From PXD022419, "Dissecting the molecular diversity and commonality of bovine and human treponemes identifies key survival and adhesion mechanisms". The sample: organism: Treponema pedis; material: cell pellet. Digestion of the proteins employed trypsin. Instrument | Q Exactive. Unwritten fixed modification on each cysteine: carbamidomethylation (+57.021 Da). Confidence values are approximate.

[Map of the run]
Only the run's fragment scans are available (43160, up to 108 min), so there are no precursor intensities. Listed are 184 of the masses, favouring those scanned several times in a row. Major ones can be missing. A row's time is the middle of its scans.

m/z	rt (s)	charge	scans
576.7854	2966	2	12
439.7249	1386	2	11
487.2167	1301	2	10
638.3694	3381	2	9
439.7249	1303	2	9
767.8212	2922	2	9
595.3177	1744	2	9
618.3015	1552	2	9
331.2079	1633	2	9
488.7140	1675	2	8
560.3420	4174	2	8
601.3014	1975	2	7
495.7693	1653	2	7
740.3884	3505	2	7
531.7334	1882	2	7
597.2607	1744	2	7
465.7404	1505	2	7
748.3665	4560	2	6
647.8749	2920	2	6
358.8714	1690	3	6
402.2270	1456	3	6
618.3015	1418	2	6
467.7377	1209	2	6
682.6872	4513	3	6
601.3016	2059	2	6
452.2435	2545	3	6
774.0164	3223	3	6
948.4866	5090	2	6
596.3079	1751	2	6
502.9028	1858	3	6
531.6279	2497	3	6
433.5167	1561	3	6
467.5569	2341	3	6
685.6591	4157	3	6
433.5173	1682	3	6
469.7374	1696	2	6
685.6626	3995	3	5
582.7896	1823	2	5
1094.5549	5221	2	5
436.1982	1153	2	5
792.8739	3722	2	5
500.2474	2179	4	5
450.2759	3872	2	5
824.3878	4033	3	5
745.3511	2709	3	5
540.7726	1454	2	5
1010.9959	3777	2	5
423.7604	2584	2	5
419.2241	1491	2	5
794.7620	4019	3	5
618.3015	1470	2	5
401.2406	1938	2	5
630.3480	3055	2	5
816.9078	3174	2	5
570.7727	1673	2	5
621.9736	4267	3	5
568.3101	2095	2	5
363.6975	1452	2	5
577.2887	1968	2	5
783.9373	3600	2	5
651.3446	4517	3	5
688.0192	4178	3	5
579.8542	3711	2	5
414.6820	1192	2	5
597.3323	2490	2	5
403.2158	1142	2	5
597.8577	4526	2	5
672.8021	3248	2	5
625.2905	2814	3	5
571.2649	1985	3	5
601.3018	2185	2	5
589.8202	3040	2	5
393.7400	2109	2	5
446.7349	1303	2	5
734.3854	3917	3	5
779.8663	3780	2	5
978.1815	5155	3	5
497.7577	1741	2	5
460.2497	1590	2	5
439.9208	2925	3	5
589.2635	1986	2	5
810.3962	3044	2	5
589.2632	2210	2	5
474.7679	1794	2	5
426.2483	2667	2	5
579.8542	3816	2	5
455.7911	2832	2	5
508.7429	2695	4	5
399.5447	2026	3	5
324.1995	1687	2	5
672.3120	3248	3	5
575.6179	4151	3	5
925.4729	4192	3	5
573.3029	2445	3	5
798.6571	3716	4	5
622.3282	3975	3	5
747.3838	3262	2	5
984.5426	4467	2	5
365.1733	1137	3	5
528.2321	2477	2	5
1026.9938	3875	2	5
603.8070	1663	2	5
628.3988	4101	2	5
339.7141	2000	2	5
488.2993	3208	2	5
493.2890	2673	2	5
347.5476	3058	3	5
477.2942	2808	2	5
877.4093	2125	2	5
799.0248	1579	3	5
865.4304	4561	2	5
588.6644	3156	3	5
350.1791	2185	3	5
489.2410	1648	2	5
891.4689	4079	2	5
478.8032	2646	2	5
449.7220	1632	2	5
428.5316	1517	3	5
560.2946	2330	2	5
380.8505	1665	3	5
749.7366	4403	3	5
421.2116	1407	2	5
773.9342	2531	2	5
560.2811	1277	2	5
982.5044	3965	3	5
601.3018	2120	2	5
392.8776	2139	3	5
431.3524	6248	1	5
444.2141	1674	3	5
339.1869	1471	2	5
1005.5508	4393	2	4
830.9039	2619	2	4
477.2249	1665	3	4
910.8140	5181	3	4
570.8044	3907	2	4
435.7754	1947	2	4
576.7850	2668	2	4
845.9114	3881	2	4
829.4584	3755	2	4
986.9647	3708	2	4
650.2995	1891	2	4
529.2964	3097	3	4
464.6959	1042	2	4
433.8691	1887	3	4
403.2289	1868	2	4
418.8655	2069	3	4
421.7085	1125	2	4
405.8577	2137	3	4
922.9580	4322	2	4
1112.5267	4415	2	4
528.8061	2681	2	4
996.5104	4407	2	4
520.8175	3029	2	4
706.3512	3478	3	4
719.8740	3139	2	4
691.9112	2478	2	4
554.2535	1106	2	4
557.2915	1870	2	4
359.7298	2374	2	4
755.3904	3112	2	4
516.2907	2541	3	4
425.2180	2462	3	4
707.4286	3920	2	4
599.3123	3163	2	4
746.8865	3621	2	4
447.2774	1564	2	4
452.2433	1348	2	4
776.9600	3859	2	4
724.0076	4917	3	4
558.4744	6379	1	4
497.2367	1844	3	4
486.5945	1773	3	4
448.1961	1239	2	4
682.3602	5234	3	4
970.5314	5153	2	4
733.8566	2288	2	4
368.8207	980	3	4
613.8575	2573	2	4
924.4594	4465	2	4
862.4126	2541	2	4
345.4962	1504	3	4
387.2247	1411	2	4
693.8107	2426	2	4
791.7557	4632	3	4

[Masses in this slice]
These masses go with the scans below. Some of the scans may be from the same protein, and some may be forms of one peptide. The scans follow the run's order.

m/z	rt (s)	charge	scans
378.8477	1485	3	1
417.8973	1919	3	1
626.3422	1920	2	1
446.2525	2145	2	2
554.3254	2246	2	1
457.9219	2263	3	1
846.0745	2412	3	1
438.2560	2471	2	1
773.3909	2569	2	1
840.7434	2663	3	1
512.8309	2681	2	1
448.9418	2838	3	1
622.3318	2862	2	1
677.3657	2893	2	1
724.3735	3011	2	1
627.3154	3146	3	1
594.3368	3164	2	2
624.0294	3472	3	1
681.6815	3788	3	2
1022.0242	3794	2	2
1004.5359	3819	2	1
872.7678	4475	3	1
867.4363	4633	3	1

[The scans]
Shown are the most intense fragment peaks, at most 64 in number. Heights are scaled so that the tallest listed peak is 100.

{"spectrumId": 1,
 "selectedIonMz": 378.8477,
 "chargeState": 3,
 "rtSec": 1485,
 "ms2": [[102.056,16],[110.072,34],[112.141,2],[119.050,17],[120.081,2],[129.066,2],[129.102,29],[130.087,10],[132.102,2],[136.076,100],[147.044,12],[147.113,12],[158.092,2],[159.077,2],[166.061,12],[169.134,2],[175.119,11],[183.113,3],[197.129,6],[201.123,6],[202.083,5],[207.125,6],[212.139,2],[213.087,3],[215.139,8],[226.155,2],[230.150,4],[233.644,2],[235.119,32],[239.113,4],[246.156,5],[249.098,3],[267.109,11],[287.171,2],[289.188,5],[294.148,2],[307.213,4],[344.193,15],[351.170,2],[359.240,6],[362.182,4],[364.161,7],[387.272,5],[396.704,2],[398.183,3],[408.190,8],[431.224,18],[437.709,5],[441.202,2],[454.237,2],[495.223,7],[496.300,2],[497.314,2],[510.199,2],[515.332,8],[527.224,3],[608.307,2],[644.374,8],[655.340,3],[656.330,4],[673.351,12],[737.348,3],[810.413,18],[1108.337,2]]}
Peptide call: YPHELSGGM[+15.9949]K
Posterior probability: 0.99
Could also be: nothing close
Peaks accounted for: 102.056 immonium E, 110.072 immonium H, 129.102 y_1-18, 130.087 y_1-17, 136.076 immonium Y, 147.113 y_1, 202.083 int SGG, 230.150 y_2-64, 287.171 y_3-64, 294.148 y_2, 344.193 y_4-64, 351.170 y_3, 364.161 int PHE, 398.183 b_3, 408.190 y_4, 431.224 y_5-64, 437.709 y_8(2+), 495.223 y_5, 527.224 b_4, 608.307 y_6, 673.351 y_7-64, 737.348 y_7, 810.413 y_8-64

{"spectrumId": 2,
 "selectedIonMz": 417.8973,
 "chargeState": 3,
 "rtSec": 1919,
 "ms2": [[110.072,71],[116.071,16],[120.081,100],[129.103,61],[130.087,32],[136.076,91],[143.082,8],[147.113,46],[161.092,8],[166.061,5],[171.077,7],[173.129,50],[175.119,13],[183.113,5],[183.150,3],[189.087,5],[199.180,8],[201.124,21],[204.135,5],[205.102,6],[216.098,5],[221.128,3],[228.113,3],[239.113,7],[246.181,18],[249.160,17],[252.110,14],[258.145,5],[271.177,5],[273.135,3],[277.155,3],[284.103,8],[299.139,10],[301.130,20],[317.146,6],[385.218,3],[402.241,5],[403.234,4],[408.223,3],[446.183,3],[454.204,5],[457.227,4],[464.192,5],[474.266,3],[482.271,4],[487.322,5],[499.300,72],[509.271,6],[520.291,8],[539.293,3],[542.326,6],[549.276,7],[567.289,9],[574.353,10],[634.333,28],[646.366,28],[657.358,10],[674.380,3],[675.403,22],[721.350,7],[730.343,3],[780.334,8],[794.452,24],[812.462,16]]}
Peptide call: LYYHTSAGIVK
Posterior probability: 0.99
Could also be: nothing close
Peaks accounted for: 110.072 immonium H, 129.103 y_1-18, 130.087 y_1-17, 136.076 immonium Y, 147.113 y_1, 216.098 int SAG, 246.181 y_2, 249.160 a_2, 277.155 b_2, 317.146 int TSAG, 464.192 int YYH, 487.322 y_5, 574.353 y_6, 675.403 y_7, 794.452 y_8-18, 812.462 y_8

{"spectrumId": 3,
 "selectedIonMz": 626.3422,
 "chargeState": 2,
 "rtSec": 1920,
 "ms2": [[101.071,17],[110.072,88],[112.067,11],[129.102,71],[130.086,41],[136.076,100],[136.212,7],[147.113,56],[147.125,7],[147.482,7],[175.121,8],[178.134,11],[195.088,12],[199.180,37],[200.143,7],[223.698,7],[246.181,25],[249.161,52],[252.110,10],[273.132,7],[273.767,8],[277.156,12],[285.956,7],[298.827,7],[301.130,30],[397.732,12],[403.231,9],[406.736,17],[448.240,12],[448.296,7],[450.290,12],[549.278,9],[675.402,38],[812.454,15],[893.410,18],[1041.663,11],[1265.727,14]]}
The same neutral mass as scan 2, at another charge and at about the same time. Shared peaks include scan 2's b_2, y_1, y_2, y_7 and y_8.
Peptide call: LYYHTSAGIVK
Posterior probability: 0.99
Could also be: nothing close
Peaks accounted for: 110.072 immonium H, 129.102 y_1-18, 130.086 y_1-17, 136.076 immonium Y, 147.113 y_1, 246.181 y_2, 249.161 a_2, 273.132 int YH-28, 277.156 b_2, 301.130 int YH, 397.732 y_8-18(2+), 406.736 y_8(2+), 675.402 y_7, 812.454 y_8, 893.410 b_8

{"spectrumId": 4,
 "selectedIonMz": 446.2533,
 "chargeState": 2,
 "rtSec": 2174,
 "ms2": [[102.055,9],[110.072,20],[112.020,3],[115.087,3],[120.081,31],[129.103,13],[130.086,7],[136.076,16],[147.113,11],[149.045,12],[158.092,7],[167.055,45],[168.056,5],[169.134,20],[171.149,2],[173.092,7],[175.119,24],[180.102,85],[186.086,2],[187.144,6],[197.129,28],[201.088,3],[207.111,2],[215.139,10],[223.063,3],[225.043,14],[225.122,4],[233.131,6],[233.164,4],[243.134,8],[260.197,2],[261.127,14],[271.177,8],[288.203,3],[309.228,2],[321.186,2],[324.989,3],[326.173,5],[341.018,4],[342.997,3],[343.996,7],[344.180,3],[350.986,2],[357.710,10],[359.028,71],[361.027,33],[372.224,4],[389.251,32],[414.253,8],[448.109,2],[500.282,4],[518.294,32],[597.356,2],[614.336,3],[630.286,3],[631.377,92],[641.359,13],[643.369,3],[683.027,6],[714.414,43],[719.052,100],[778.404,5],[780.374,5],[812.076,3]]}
Peptide call: LM[+15.9949]LETLR
Posterior probability: 0.99
Could also be: nothing close
Peaks accounted for: 102.055 immonium E, 158.092 y_1-17, 175.119 y_1, 197.129 b_2-64, 233.131 a_2, 261.127 b_2, 271.177 y_2-17, 288.203 y_2, 326.173 int LET-18, 344.180 int LET, 372.224 y_3-17, 389.251 y_3, 414.253 precursor-64(2+), 500.282 y_4-18, 518.294 y_4, 631.377 y_5, 714.414 y_6-64

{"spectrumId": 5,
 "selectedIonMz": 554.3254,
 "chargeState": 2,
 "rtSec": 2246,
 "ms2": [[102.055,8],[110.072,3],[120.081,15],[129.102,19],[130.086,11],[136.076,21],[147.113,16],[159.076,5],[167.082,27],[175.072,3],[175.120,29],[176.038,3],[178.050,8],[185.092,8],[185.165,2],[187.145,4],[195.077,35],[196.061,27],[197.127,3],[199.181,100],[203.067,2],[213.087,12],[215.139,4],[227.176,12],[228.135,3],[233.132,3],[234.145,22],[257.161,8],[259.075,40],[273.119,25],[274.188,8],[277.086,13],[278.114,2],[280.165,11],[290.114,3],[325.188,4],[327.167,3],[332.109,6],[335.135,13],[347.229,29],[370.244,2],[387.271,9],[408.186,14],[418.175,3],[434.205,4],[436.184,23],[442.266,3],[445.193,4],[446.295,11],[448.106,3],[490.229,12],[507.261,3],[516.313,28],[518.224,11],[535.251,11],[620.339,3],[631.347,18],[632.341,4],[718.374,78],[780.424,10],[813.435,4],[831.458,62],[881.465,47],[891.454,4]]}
Peptide call: IITGNYVLSK
Posterior probability: 0.99
Could also be: nothing close
Peaks accounted for: 129.102 y_1-18, 130.086 y_1-17, 136.076 immonium Y, 147.113 y_1, 199.181 a_2, 227.176 b_2, 234.145 y_2, 273.119 int TGN, 335.135 int GNY, 347.229 y_3, 434.205 int GNYV, 436.184 int TGNY, 446.295 y_4, 780.424 y_7, 881.465 y_8
Probable co-eluting peptide: EM[+15.9949]ISDELVR [z=2] - 175.120 y_1, 274.188 y_2, 277.086 b_2, 387.271 y_3, 516.313 y_4, 718.374 y_6, 831.458 y_7

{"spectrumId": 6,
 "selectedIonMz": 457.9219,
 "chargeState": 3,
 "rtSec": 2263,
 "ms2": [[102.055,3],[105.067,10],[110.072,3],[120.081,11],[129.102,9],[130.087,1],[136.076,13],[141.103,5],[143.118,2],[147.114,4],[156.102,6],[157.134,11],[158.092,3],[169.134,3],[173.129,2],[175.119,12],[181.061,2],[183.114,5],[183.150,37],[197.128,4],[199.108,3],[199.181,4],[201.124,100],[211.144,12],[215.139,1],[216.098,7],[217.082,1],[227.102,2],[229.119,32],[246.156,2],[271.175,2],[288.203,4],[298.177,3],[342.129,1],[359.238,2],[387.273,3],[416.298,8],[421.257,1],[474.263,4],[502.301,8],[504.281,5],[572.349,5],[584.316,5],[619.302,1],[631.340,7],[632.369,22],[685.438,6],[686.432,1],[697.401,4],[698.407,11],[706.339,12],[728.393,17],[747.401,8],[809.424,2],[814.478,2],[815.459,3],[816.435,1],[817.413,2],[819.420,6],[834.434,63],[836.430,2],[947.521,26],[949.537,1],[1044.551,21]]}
Peptide call: DIVPLSDSEIRK
Posterior probability: 0.99
Could also be: nothing close
Peaks accounted for: 102.055 immonium E, 129.102 y_1-18, 130.087 y_1-17, 147.114 y_1, 169.134 int VP-28, 183.150 int PL-28, 197.128 int VP, 201.124 a_2, 211.144 int PL, 217.082 int SE, 229.119 b_2, 298.177 int PLS, 416.298 y_3, 474.263 y_8(2+), 632.369 y_5, 747.401 y_6, 816.435 y_7-18, 817.413 y_7-17, 834.434 y_7, 947.521 y_8
Probable co-eluting peptide: VEINVAIR [z=2] - 175.119 y_1, 288.203 y_2, 359.238 y_3, 572.349 y_5, 685.438 y_6, 814.478 y_7

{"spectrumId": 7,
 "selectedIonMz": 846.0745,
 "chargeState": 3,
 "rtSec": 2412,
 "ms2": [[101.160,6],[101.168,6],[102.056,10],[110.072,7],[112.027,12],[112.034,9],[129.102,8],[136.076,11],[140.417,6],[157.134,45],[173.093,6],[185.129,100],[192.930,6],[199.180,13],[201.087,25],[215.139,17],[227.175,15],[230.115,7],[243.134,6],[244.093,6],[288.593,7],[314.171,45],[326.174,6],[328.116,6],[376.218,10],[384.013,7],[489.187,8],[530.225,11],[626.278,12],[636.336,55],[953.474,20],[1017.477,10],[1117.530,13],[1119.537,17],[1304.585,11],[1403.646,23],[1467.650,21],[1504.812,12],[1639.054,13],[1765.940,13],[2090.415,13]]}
Peptide call: IAELGTNEQIYGTEPM[+15.9949]HPYTQK
Posterior probability: 0.90
Could also be: nothing close
Peaks accounted for: 102.056 immonium E, 110.072 immonium H, 129.102 y_1-18, 136.076 immonium Y, 157.134 a_2, 173.093 int AE-28, 185.129 b_2, 201.087 int AE, 215.139 int EL-28, 230.115 int TQ, 243.134 int EL, 244.093 int NE, 314.171 b_3, 376.218 y_3, 636.336 y_5, 1017.477 y_8, 1304.585 y_11, 1467.650 y_12

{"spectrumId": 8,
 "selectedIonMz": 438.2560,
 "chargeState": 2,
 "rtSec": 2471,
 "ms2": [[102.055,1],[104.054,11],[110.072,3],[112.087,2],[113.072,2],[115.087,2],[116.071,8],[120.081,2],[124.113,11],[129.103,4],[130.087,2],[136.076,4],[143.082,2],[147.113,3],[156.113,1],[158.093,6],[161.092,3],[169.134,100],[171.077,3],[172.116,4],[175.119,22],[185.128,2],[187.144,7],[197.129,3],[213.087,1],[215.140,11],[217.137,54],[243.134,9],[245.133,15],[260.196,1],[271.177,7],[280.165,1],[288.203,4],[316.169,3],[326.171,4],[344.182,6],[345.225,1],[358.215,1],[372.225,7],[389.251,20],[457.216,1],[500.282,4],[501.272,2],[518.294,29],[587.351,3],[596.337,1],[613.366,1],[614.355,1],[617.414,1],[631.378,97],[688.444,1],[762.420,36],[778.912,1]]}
Compared with scan 4, the neutral mass is about 15.99 Da lighter. The peaks in common include that scan's y_1, y_2, y_3, y_4 and y_5. Moved by the same mass: scan 4's b_2 to 245.133.
Peptide call: LMLETLR
Posterior probability: 0.99
Could also be: nothing close
Peaks accounted for: 102.055 immonium E, 104.054 immonium M, 112.087 immonium R-17, 158.093 y_1-17, 175.119 y_1, 187.144 int TL-28, 197.129 int TL-18, 215.140 int TL, 217.137 a_2, 243.134 int LE, 245.133 b_2, 271.177 y_2-17, 288.203 y_2, 326.171 int LET-18, 344.182 int LET, 358.215 b_3, 372.225 y_3-17, 389.251 y_3, 500.282 y_4-18, 501.272 y_4-17, 518.294 y_4, 613.366 y_5-18, 614.355 y_5-17, 631.378 y_5, 762.420 y_6

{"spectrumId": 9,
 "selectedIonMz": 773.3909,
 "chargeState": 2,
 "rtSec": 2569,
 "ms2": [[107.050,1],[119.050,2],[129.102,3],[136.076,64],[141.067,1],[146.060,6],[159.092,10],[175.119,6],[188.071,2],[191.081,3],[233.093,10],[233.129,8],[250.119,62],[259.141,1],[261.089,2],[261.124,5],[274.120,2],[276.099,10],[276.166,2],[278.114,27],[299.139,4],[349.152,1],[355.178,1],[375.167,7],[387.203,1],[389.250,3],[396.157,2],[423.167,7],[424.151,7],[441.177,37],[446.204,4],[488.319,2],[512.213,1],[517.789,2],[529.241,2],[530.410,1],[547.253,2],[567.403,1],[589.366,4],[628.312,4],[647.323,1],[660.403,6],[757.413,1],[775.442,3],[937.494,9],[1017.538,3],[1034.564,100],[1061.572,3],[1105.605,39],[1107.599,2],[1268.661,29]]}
Peptide call: NYYAPYNATVITR
Posterior probability: 0.99
Could also be: nothing close
Peaks accounted for: 136.076 immonium Y, 175.119 y_1, 233.129 int PY-28, 250.119 a_2, 259.141 y_2-17, 261.089 b_2-17, 261.124 int PY, 276.166 y_2, 278.114 b_2, 349.152 int YNA, 375.167 int PYN, 389.250 y_3, 423.167 b_3-18, 424.151 b_3-17, 441.177 b_3, 446.204 int APYN, 488.319 y_4, 512.213 b_4, 517.789 y_9(2+), 547.253 int PYNAT, 589.366 y_5, 660.403 y_6, 757.413 y_7-17, 1017.538 y_9-17, 1034.564 y_9, 1105.605 y_10, 1268.661 y_11

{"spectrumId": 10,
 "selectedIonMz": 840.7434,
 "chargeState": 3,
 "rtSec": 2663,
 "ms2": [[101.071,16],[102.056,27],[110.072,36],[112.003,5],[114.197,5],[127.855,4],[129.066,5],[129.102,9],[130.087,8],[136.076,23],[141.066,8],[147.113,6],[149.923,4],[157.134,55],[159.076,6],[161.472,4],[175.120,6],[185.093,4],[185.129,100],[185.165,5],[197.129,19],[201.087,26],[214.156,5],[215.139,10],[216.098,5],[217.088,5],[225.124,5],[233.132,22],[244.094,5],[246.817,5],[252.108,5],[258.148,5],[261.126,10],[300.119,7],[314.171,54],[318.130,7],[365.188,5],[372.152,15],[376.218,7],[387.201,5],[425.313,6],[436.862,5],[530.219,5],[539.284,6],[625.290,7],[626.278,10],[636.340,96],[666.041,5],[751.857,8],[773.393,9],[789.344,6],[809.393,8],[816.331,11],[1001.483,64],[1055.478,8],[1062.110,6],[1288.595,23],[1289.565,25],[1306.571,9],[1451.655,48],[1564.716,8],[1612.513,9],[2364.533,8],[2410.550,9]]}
Compared with scan 7, this peptide measures about 15.99 Da lighter. The peaks in common include scan 7's b_2, b_3, y_3 and y_5. Shifted by that mass: that scan's y_8 to 1001.483, y_11 to 1288.595, y_12 to 1451.655.
Peptide call: IAELGTNEQIYGTEPMHPYTQK
Posterior probability: 0.99
Could also be: nothing close
Peaks accounted for: 101.071 immonium Q, 102.056 immonium E, 110.072 immonium H, 129.102 y_1-18, 130.087 y_1-17, 136.076 immonium Y, 141.066 int GT-18, 147.113 y_1, 157.134 a_2, 159.076 int GT, 185.129 b_2, 201.087 int AE, 216.098 int TN, 244.094 int NE, 258.148 y_2-17, 314.171 b_3, 372.152 int NEQ, 376.218 y_3, 387.201 y_6(2+), 539.284 y_4, 626.278 int PMHPY, 636.340 y_5, 773.393 y_6, 1001.483 y_8, 1288.595 y_11, 1451.655 y_12

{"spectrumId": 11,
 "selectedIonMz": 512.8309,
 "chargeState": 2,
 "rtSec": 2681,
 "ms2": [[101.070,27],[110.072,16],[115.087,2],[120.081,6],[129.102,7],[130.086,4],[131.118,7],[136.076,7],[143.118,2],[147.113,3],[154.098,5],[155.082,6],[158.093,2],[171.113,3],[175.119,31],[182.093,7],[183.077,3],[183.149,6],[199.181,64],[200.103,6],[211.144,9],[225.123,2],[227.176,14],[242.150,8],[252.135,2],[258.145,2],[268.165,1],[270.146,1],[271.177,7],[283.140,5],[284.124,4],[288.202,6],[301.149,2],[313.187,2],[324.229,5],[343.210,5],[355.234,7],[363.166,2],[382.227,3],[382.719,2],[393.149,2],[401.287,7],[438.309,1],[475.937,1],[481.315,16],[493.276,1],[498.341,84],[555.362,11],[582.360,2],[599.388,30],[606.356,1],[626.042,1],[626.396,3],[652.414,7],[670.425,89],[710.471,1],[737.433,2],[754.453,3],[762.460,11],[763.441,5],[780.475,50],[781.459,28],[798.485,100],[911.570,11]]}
Peptide call: LLQATPLLR
Posterior probability: 0.99
Could also be: nothing close
Peaks accounted for: 101.070 immonium Q, 158.093 y_1-17, 175.119 y_1, 183.149 int PL-28, 199.181 a_2, 200.103 int QA, 211.144 int PL, 227.176 b_2, 242.150 int LQ, 252.135 int ATP-18, 270.146 int ATP, 271.177 y_2-17, 283.140 int QAT-18, 288.202 y_2, 301.149 int QAT, 313.187 int LQA, 324.229 int PLL, 355.234 b_3, 401.287 y_3, 481.315 y_4-17, 498.341 y_4, 582.360 y_5-17, 599.388 y_5, 606.356 b_6-18, 652.414 y_6-18, 670.425 y_6, 780.475 y_7-18, 781.459 y_7-17, 798.485 y_7, 911.570 y_8

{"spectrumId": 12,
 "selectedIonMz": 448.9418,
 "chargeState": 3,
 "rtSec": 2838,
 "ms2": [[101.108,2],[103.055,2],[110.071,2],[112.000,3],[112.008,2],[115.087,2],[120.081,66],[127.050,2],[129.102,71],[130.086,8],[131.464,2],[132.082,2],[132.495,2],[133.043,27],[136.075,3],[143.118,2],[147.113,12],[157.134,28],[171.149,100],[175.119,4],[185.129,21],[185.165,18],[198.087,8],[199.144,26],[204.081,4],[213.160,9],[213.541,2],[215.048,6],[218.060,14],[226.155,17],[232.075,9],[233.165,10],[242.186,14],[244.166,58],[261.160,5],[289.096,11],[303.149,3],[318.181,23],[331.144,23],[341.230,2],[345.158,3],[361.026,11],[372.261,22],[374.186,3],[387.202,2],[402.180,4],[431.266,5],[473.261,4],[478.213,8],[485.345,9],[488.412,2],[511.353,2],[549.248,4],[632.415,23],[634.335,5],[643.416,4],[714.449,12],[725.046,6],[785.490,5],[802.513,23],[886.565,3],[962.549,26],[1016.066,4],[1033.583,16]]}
Peptide call: VVIACGLFLKPK
Posterior probability: 0.99
Could also be: nothing close
Peaks accounted for: 101.108 immonium K, 120.081 immonium F, 129.102 y_1-18, 130.086 y_1-17, 133.043 immonium C(cam), 147.113 y_1, 157.134 int IA-28, 171.149 a_2, 185.129 int IA, 185.165 int VI-28, 199.144 b_2, 204.081 int AC-28, 213.160 int VI, 218.060 int CG, 226.155 y_2-18, 232.075 int AC, 233.165 int LF-28, 242.186 int LK, 244.166 y_2, 261.160 int LF, 289.096 int ACG, 318.181 int GLF, 331.144 int CGL, 345.158 int IAC, 372.261 y_3, 402.180 int IACG, 431.266 int GLFL, 473.261 y_8-17(2+), 478.213 int CGLF, 485.345 y_4, 632.415 y_5, 785.490 y_7-17, 802.513 y_7, 962.549 y_8, 1033.583 y_9

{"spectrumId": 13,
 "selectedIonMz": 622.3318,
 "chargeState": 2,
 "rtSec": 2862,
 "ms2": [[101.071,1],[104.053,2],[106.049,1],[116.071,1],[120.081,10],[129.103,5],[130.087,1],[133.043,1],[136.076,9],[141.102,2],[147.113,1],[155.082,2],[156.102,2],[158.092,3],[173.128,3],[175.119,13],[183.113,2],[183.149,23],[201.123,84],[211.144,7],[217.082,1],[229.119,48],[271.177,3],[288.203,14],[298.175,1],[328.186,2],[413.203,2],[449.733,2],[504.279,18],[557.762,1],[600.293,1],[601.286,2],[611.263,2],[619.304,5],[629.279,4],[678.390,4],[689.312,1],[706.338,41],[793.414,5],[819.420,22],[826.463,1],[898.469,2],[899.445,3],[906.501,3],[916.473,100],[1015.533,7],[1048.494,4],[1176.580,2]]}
Relative to scan 6, the neutral mass is about 128.09 Da lighter. The peaks in common include that scan's b_2. Shifted by that mass: that scan's y_3 to 288.203 (y_2 here), y_5 to 504.279 (y_4 here), y_6 to 619.304 (y_5 here), y_7 to 706.338 (y_6 here), y_8 to 819.420 (y_7 here).
Peptide call: DIVPLSDSEIR
Posterior probability: 0.99
Could also be: nothing close
Peaks accounted for: 158.092 y_1-17, 175.119 y_1, 183.149 int PL-28, 201.123 a_2, 211.144 int PL, 217.082 int SE, 229.119 b_2, 271.177 y_2-17, 288.203 y_2, 298.175 int PLS, 328.186 b_3, 413.203 int PLSD, 449.733 y_8-18(2+), 504.279 y_4, 619.304 y_5, 629.279 int PLSDSE, 689.312 y_6-17, 706.338 y_6, 819.420 y_7, 898.469 y_8-18, 899.445 y_8-17, 916.473 y_8, 1015.533 y_9

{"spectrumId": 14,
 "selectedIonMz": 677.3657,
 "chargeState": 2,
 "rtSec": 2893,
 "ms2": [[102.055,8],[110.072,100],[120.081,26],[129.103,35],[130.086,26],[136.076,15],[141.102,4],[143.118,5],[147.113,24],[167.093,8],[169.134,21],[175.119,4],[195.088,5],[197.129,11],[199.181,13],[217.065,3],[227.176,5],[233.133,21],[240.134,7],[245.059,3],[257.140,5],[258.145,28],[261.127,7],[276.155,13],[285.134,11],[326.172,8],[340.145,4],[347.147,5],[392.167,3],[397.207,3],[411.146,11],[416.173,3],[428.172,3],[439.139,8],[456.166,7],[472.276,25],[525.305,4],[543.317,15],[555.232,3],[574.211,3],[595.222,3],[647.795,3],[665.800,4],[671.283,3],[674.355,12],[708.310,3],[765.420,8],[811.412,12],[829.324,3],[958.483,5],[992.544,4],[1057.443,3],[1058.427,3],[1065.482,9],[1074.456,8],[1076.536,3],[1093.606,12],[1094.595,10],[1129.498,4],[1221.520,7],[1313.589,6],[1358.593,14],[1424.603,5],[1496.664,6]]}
Peptide call: M[+15.9949]ITNLTFTQLR
Posterior probability: 0.90
Could also be: nothing close
Peaks accounted for: 120.081 immonium F, 175.119 y_1, 197.129 b_2-64, 233.133 a_2, 261.127 b_2, 525.305 b_5-64, 765.420 y_6, 992.544 y_8, 1093.606 y_9
Probable co-eluting peptide: M[+15.9949]NGHYGLGIDFHMAPVEK [z=3] - 147.113 y_1, 276.155 y_2, 456.166 b_4, 472.276 y_4, 543.317 y_5, 674.355 y_6, 811.412 y_7, 958.483 y_8, 1358.593 b_12

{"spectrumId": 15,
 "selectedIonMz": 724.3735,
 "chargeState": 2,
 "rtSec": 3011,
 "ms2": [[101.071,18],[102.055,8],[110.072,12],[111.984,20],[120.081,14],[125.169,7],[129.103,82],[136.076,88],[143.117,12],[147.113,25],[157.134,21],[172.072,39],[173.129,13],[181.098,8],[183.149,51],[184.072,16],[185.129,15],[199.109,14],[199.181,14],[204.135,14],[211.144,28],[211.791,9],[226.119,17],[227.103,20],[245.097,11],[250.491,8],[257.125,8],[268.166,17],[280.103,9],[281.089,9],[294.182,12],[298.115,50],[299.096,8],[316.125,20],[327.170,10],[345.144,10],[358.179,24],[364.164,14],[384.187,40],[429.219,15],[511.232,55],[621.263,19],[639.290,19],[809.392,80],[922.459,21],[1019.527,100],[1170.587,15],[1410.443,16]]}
Peptide call: NGSGLPIGIQFCGK
Posterior probability: 0.99
Could also be: nothing close
Peaks accounted for: 101.071 immonium Q, 120.081 immonium F, 129.103 y_1-18, 147.113 y_1, 172.072 b_2, 204.135 y_2, 268.166 int GLP, 298.115 b_4-18, 299.096 b_4-17, 316.125 b_4, 364.164 y_3, 511.232 y_4, 639.290 y_5, 809.392 y_7, 1019.527 y_9

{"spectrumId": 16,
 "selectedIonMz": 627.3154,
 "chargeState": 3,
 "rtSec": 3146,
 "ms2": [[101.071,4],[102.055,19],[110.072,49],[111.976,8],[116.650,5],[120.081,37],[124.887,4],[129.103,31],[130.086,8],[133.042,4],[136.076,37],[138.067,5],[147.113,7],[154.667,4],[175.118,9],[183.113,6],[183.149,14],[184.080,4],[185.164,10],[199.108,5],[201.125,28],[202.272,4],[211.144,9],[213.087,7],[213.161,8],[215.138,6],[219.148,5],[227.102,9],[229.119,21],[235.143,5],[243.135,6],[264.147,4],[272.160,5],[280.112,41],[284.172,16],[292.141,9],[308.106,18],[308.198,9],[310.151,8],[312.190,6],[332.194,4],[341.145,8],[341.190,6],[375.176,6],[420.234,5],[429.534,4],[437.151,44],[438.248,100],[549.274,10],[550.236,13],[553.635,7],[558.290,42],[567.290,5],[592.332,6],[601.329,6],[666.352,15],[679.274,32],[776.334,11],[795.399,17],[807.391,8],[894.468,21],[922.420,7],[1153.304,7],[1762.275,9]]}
Peptide call: CFELEPPLVEVEPGHK
Posterior probability: 0.99
Could also be: nothing close
Peaks accounted for: 102.055 immonium E, 110.072 immonium H, 120.081 immonium F, 129.103 y_1-18, 130.086 y_1-17, 133.042 a_1, 147.113 y_1, 183.149 int PL-28, 185.164 int LV-28, 199.108 int EP-28, 201.125 int VE-28, 211.144 int PL, 213.161 int LV, 215.138 int EL-28, 227.102 int EP, 229.119 int VE, 243.135 int EL, 280.112 a_2, 284.172 y_2, 292.141 int PGH, 308.106 b_2, 308.198 int PPL, 341.190 y_3, 420.234 y_4-18, 437.151 b_3, 438.248 y_4, 549.274 y_5-18, 550.236 b_4, 567.290 y_5, 592.332 y_11-18(2+), 601.329 y_11(2+), 666.352 y_6, 679.274 b_5, 776.334 b_6, 795.399 y_7, 894.468 y_8

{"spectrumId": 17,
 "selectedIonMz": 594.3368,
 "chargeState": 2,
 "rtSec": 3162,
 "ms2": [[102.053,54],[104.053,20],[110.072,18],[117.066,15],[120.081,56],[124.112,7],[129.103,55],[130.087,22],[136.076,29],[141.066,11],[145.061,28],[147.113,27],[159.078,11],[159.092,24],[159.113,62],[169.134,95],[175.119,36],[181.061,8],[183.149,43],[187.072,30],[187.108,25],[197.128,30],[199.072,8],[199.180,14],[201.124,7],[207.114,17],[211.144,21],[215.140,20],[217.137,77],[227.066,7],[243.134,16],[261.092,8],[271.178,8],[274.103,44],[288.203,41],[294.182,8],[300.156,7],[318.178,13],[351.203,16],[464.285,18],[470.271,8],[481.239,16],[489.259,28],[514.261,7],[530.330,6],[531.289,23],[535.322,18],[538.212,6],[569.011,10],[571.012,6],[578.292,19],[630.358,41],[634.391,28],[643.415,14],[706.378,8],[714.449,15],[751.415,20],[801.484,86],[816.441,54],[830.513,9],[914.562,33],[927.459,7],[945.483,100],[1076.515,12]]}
Peptide call: SGELSALEIIR
Posterior probability: 0.99
Could also be: nothing close
Peaks accounted for: 102.053 immonium E, 117.066 a_2, 145.061 b_2, 175.119 y_1, 271.178 y_2-17, 274.103 b_3, 288.203 y_2, 300.156 int GEL, 530.330 y_4, 643.415 y_5, 714.449 y_6, 801.484 y_7, 914.562 y_8
Probable co-eluting peptide: EDDPVVALGFK [z=2] - 147.113 y_1, 294.182 y_2, 351.203 y_3, 464.285 y_4, 535.322 y_5, 634.391 y_6, 830.513 y_8

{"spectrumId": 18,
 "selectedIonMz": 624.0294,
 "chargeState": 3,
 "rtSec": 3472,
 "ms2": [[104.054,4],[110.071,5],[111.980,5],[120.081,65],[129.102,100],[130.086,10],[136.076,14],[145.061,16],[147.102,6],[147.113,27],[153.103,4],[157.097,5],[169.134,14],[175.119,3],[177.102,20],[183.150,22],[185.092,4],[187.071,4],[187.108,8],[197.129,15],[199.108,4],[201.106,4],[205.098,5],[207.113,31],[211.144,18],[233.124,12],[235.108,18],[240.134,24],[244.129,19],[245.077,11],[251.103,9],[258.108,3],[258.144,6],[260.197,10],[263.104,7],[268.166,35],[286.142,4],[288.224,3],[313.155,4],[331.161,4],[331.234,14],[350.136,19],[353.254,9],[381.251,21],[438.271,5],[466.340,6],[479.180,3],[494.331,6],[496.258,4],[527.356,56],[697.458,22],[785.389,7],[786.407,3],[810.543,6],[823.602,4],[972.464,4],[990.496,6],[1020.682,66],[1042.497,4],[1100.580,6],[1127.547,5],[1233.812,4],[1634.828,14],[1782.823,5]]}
Peptide call: SGVSFDEKPLLGLPVAIK
Posterior probability: 0.99
Could also be: nothing close
Peaks accounted for: 120.081 immonium F, 129.102 y_1-18, 130.086 y_1-17, 145.061 b_2, 147.113 y_1, 244.129 b_3, 260.197 y_2, 268.166 int GLP, 313.155 b_4-18, 331.161 b_4, 331.234 y_3, 350.136 int SFD, 381.251 int PLLG, 479.180 int SFDE, 494.331 int PLLGL, 527.356 y_5, 697.458 y_7, 810.543 y_8, 1020.682 y_10

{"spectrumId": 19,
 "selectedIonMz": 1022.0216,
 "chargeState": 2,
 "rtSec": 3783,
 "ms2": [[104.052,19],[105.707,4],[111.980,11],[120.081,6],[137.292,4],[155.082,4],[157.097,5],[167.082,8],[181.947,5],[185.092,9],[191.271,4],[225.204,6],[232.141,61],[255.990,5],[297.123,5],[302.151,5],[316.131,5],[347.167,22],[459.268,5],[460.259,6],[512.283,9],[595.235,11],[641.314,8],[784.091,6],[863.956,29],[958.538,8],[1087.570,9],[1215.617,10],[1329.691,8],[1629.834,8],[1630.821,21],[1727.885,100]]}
Peptide call: MPSPPGFIEEGSQIIIN[+0.9840]GR
Posterior probability: 0.90
Could also be: nothing close
Peaks accounted for: 104.052 immonium M, 120.081 immonium F, 155.082 int PG, 157.097 int PS-28, 167.082 int PS-18, 185.092 int PS, 232.141 y_2, 302.151 int PGF, 316.131 b_3, 347.167 y_3, 460.259 y_4, 512.283 int PPGFI, 958.538 y_9, 1087.570 y_10, 1329.691 y_12, 1630.821 y_15, 1727.885 y_16

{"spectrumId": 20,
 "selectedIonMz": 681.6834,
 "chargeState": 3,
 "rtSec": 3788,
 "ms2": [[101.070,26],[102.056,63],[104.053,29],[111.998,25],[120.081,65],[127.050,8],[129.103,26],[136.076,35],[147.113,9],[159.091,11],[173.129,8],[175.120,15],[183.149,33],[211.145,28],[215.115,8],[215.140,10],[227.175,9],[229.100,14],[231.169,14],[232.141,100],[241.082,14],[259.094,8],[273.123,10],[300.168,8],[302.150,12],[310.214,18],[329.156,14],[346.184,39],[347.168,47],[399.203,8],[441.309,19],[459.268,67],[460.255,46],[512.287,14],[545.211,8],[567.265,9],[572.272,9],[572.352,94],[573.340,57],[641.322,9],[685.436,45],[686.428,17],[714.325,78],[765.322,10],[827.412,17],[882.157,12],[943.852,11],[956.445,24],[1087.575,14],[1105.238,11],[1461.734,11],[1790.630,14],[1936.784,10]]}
Peptide call: MPSPPGFIEEGSQIIIN[+0.9840]GR
Posterior probability: 0.40
Could also be: MPSPPGFIEEGSQ[+0.9840]IIINGR - 0.40; MPSPPGFIEEGSQIIINGR selected as M+1 - 0.10
Either deamidation, or the instrument picked a heavier isotope.
Peaks accounted for (first sequence): 101.070 immonium Q, 102.056 immonium E, 104.053 immonium M, 120.081 immonium F, 175.120 y_1, 215.115 y_2-17, 227.175 int II, 229.100 b_2, 232.141 y_2, 241.082 int EE-18, 259.094 int EE, 302.150 int PGF, 329.156 y_3-18, 347.168 y_3, 399.203 int PPGF, 460.255 y_4, 512.287 int PPGFI, 567.265 b_6, 573.340 y_5, 686.428 y_6, 714.325 b_7, 827.412 b_8, 956.445 b_9, 1087.575 y_10

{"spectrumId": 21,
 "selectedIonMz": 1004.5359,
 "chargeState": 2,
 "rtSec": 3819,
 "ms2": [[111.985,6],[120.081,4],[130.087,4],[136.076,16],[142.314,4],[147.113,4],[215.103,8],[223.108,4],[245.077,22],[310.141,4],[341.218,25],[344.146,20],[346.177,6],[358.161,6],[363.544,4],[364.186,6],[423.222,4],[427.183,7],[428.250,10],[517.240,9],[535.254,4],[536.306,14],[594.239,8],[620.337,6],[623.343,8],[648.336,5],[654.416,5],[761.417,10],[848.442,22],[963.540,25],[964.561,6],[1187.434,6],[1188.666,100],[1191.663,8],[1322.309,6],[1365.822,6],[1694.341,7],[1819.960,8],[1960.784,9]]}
Peptide call: VDELSYIPGAPPDLISPPK
Posterior probability: 0.90
Could also be: nothing close
Peaks accounted for: 130.087 y_1-17, 136.076 immonium Y, 147.113 y_1, 215.103 b_2, 245.077 int DE, 310.141 int PPD, 341.218 y_3, 344.146 b_3, 346.177 int LSY-18, 358.161 int DEL, 364.186 int LSY, 423.222 int PPDL, 428.250 y_4, 535.254 int PGAPPD, 536.306 int PPDLI, 623.343 int PPDLIS, 654.416 y_6, 963.540 y_9, 1188.666 y_12

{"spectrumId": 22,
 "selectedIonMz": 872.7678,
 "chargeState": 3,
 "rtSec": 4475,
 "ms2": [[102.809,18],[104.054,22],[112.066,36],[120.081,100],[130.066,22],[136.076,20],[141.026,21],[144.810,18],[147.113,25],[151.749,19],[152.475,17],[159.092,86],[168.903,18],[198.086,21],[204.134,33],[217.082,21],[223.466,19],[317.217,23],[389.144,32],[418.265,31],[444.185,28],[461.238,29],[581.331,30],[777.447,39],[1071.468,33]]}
Peptide call: WQEISMVFQGAM[+15.9949]NSLTPVYTIGK
Posterior probability: 0.50
Could also be: WQEISM[+15.9949]VFQGAMNSLTPVYTIGK - 0.35
The fragments leave the site open.
Peaks accounted for (first sequence): 104.054 immonium M, 120.081 immonium F, 136.076 immonium Y, 147.113 y_1, 159.092 immonium W, 204.134 y_2, 317.217 y_3, 418.265 y_4, 444.185 b_3, 461.238 int TPVY, 581.331 y_5, 777.447 y_7

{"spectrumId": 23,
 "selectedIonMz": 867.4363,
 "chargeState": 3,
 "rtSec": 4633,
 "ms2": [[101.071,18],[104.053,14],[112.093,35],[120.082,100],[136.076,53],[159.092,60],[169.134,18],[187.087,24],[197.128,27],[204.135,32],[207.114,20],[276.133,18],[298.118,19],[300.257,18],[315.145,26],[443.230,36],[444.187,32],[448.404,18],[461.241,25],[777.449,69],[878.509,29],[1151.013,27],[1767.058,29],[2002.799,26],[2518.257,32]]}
Peptide call: WQEISMVFQGAMNSLTPVYTIGK
Posterior probability: 0.60
Could also be: nothing close
Peaks accounted for: 101.071 immonium Q, 104.053 immonium M, 120.082 immonium F, 136.076 immonium Y, 159.092 immonium W, 169.134 int PV-28, 197.128 int PV, 204.135 y_2, 276.133 int FQ, 298.118 b_2-17, 315.145 b_2, 444.187 b_3, 461.241 int TPVY, 777.449 y_7, 878.509 y_8

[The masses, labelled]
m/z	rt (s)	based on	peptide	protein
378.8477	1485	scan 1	YPHELSGGM[+15.9949]K	Oligopeptide/dipeptide ABC transporter ATP-binding protein (S6A1Y3)
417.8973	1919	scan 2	LYYHTSAGIVK	Oligopeptide/dipeptide ABC transporter ATP-binding protein (S6A1Y3)
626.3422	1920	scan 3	LYYHTSAGIVK	Oligopeptide/dipeptide ABC transporter ATP-binding protein (S6A1Y3)
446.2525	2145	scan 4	LM[+15.9949]LETLR	Oligopeptide/dipeptide ABC transporter ATP-binding protein (S6A1Y3)
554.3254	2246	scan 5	IITGNYVLSK	gatA
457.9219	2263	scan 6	DIVPLSDSEIRK	Oligopeptide/dipeptide ABC transporter ATP-binding protein (S6A1Y3)
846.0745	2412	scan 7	IAELGTNEQIYGTEPM[+15.9949]HPYTQK	Oligopeptide/dipeptide ABC transporter ATP-binding protein (S6A1Y3)
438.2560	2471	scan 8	LMLETLR	Oligopeptide/dipeptide ABC transporter ATP-binding protein (S6A1Y3)
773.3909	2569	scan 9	NYYAPYNATVITR	gatA
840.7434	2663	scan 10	IAELGTNEQIYGTEPMHPYTQK	Oligopeptide/dipeptide ABC transporter ATP-binding protein (S6A1Y3)
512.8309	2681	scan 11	LLQATPLLR	Oligopeptide/dipeptide ABC transporter ATP-binding protein (S6A1Y3)
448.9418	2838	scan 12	VVIACGLFLKPK	Oligopeptide/dipeptide ABC transporter ATP-binding protein (S6A1Y3)
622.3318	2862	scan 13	DIVPLSDSEIR	Oligopeptide/dipeptide ABC transporter ATP-binding protein (S6A1Y3)
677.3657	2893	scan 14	M[+15.9949]ITNLTFTQLR	gatA
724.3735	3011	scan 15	NGSGLPIGIQFCGK	gatA
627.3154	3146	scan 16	CFELEPPLVEVEPGHK	Oligopeptide/dipeptide ABC transporter ATP-binding protein (S6A1Y3)
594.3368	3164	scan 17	SGELSALEIIR	gatA
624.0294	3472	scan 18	SGVSFDEKPLLGLPVAIK	gatA
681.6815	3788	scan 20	MPSPPGFIEEGSQIIIN[+0.9840]GR (uncertain)	Oligopeptide/dipeptide ABC transporter ATP-binding protein (S6A1Y3)
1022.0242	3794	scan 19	MPSPPGFIEEGSQIIIN[+0.9840]GR	Oligopeptide/dipeptide ABC transporter ATP-binding protein (S6A1Y3)
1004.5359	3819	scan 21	VDELSYIPGAPPDLISPPK	Oligopeptide/dipeptide ABC transporter ATP-binding protein (S6A1Y3)
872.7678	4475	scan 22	WQEISMVFQGAM[+15.9949]NSLTPVYTIGK (site uncertain)	Oligopeptide/dipeptide ABC transporter ATP-binding protein (S6A1Y3)
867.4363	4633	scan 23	WQEISMVFQGAMNSLTPVYTIGK (uncertain)	Oligopeptide/dipeptide ABC transporter ATP-binding protein (S6A1Y3), if the peptide is right

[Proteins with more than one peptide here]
- Scans 1, 2, 3, 4, 6, 7, 8, 10, 11, 12, 13, 16, 19, 20, 21 and 22: 12 peptides of Oligopeptide/dipeptide ABC transporter ATP-binding protein (TPE_2511, S6A1Y3, Treponema pedis). These scans cover residues 15-25, 60-90, 94-123, 154-163, 166-177, 236-266, 269-287 and 302-317 of its 325 residues. Scan 23 may belong here too.
- Scans 5, 9, 14, 15, 17 and 18: 6 peptides of Glutamyl-tRNA(Gln) amidotransferase subunit A (gatA, S6A3M9, Treponema pedis). These scans cover residues 1-11, 16-26, 65-82, 101-113, 366-375 and 453-466 of its 483 residues.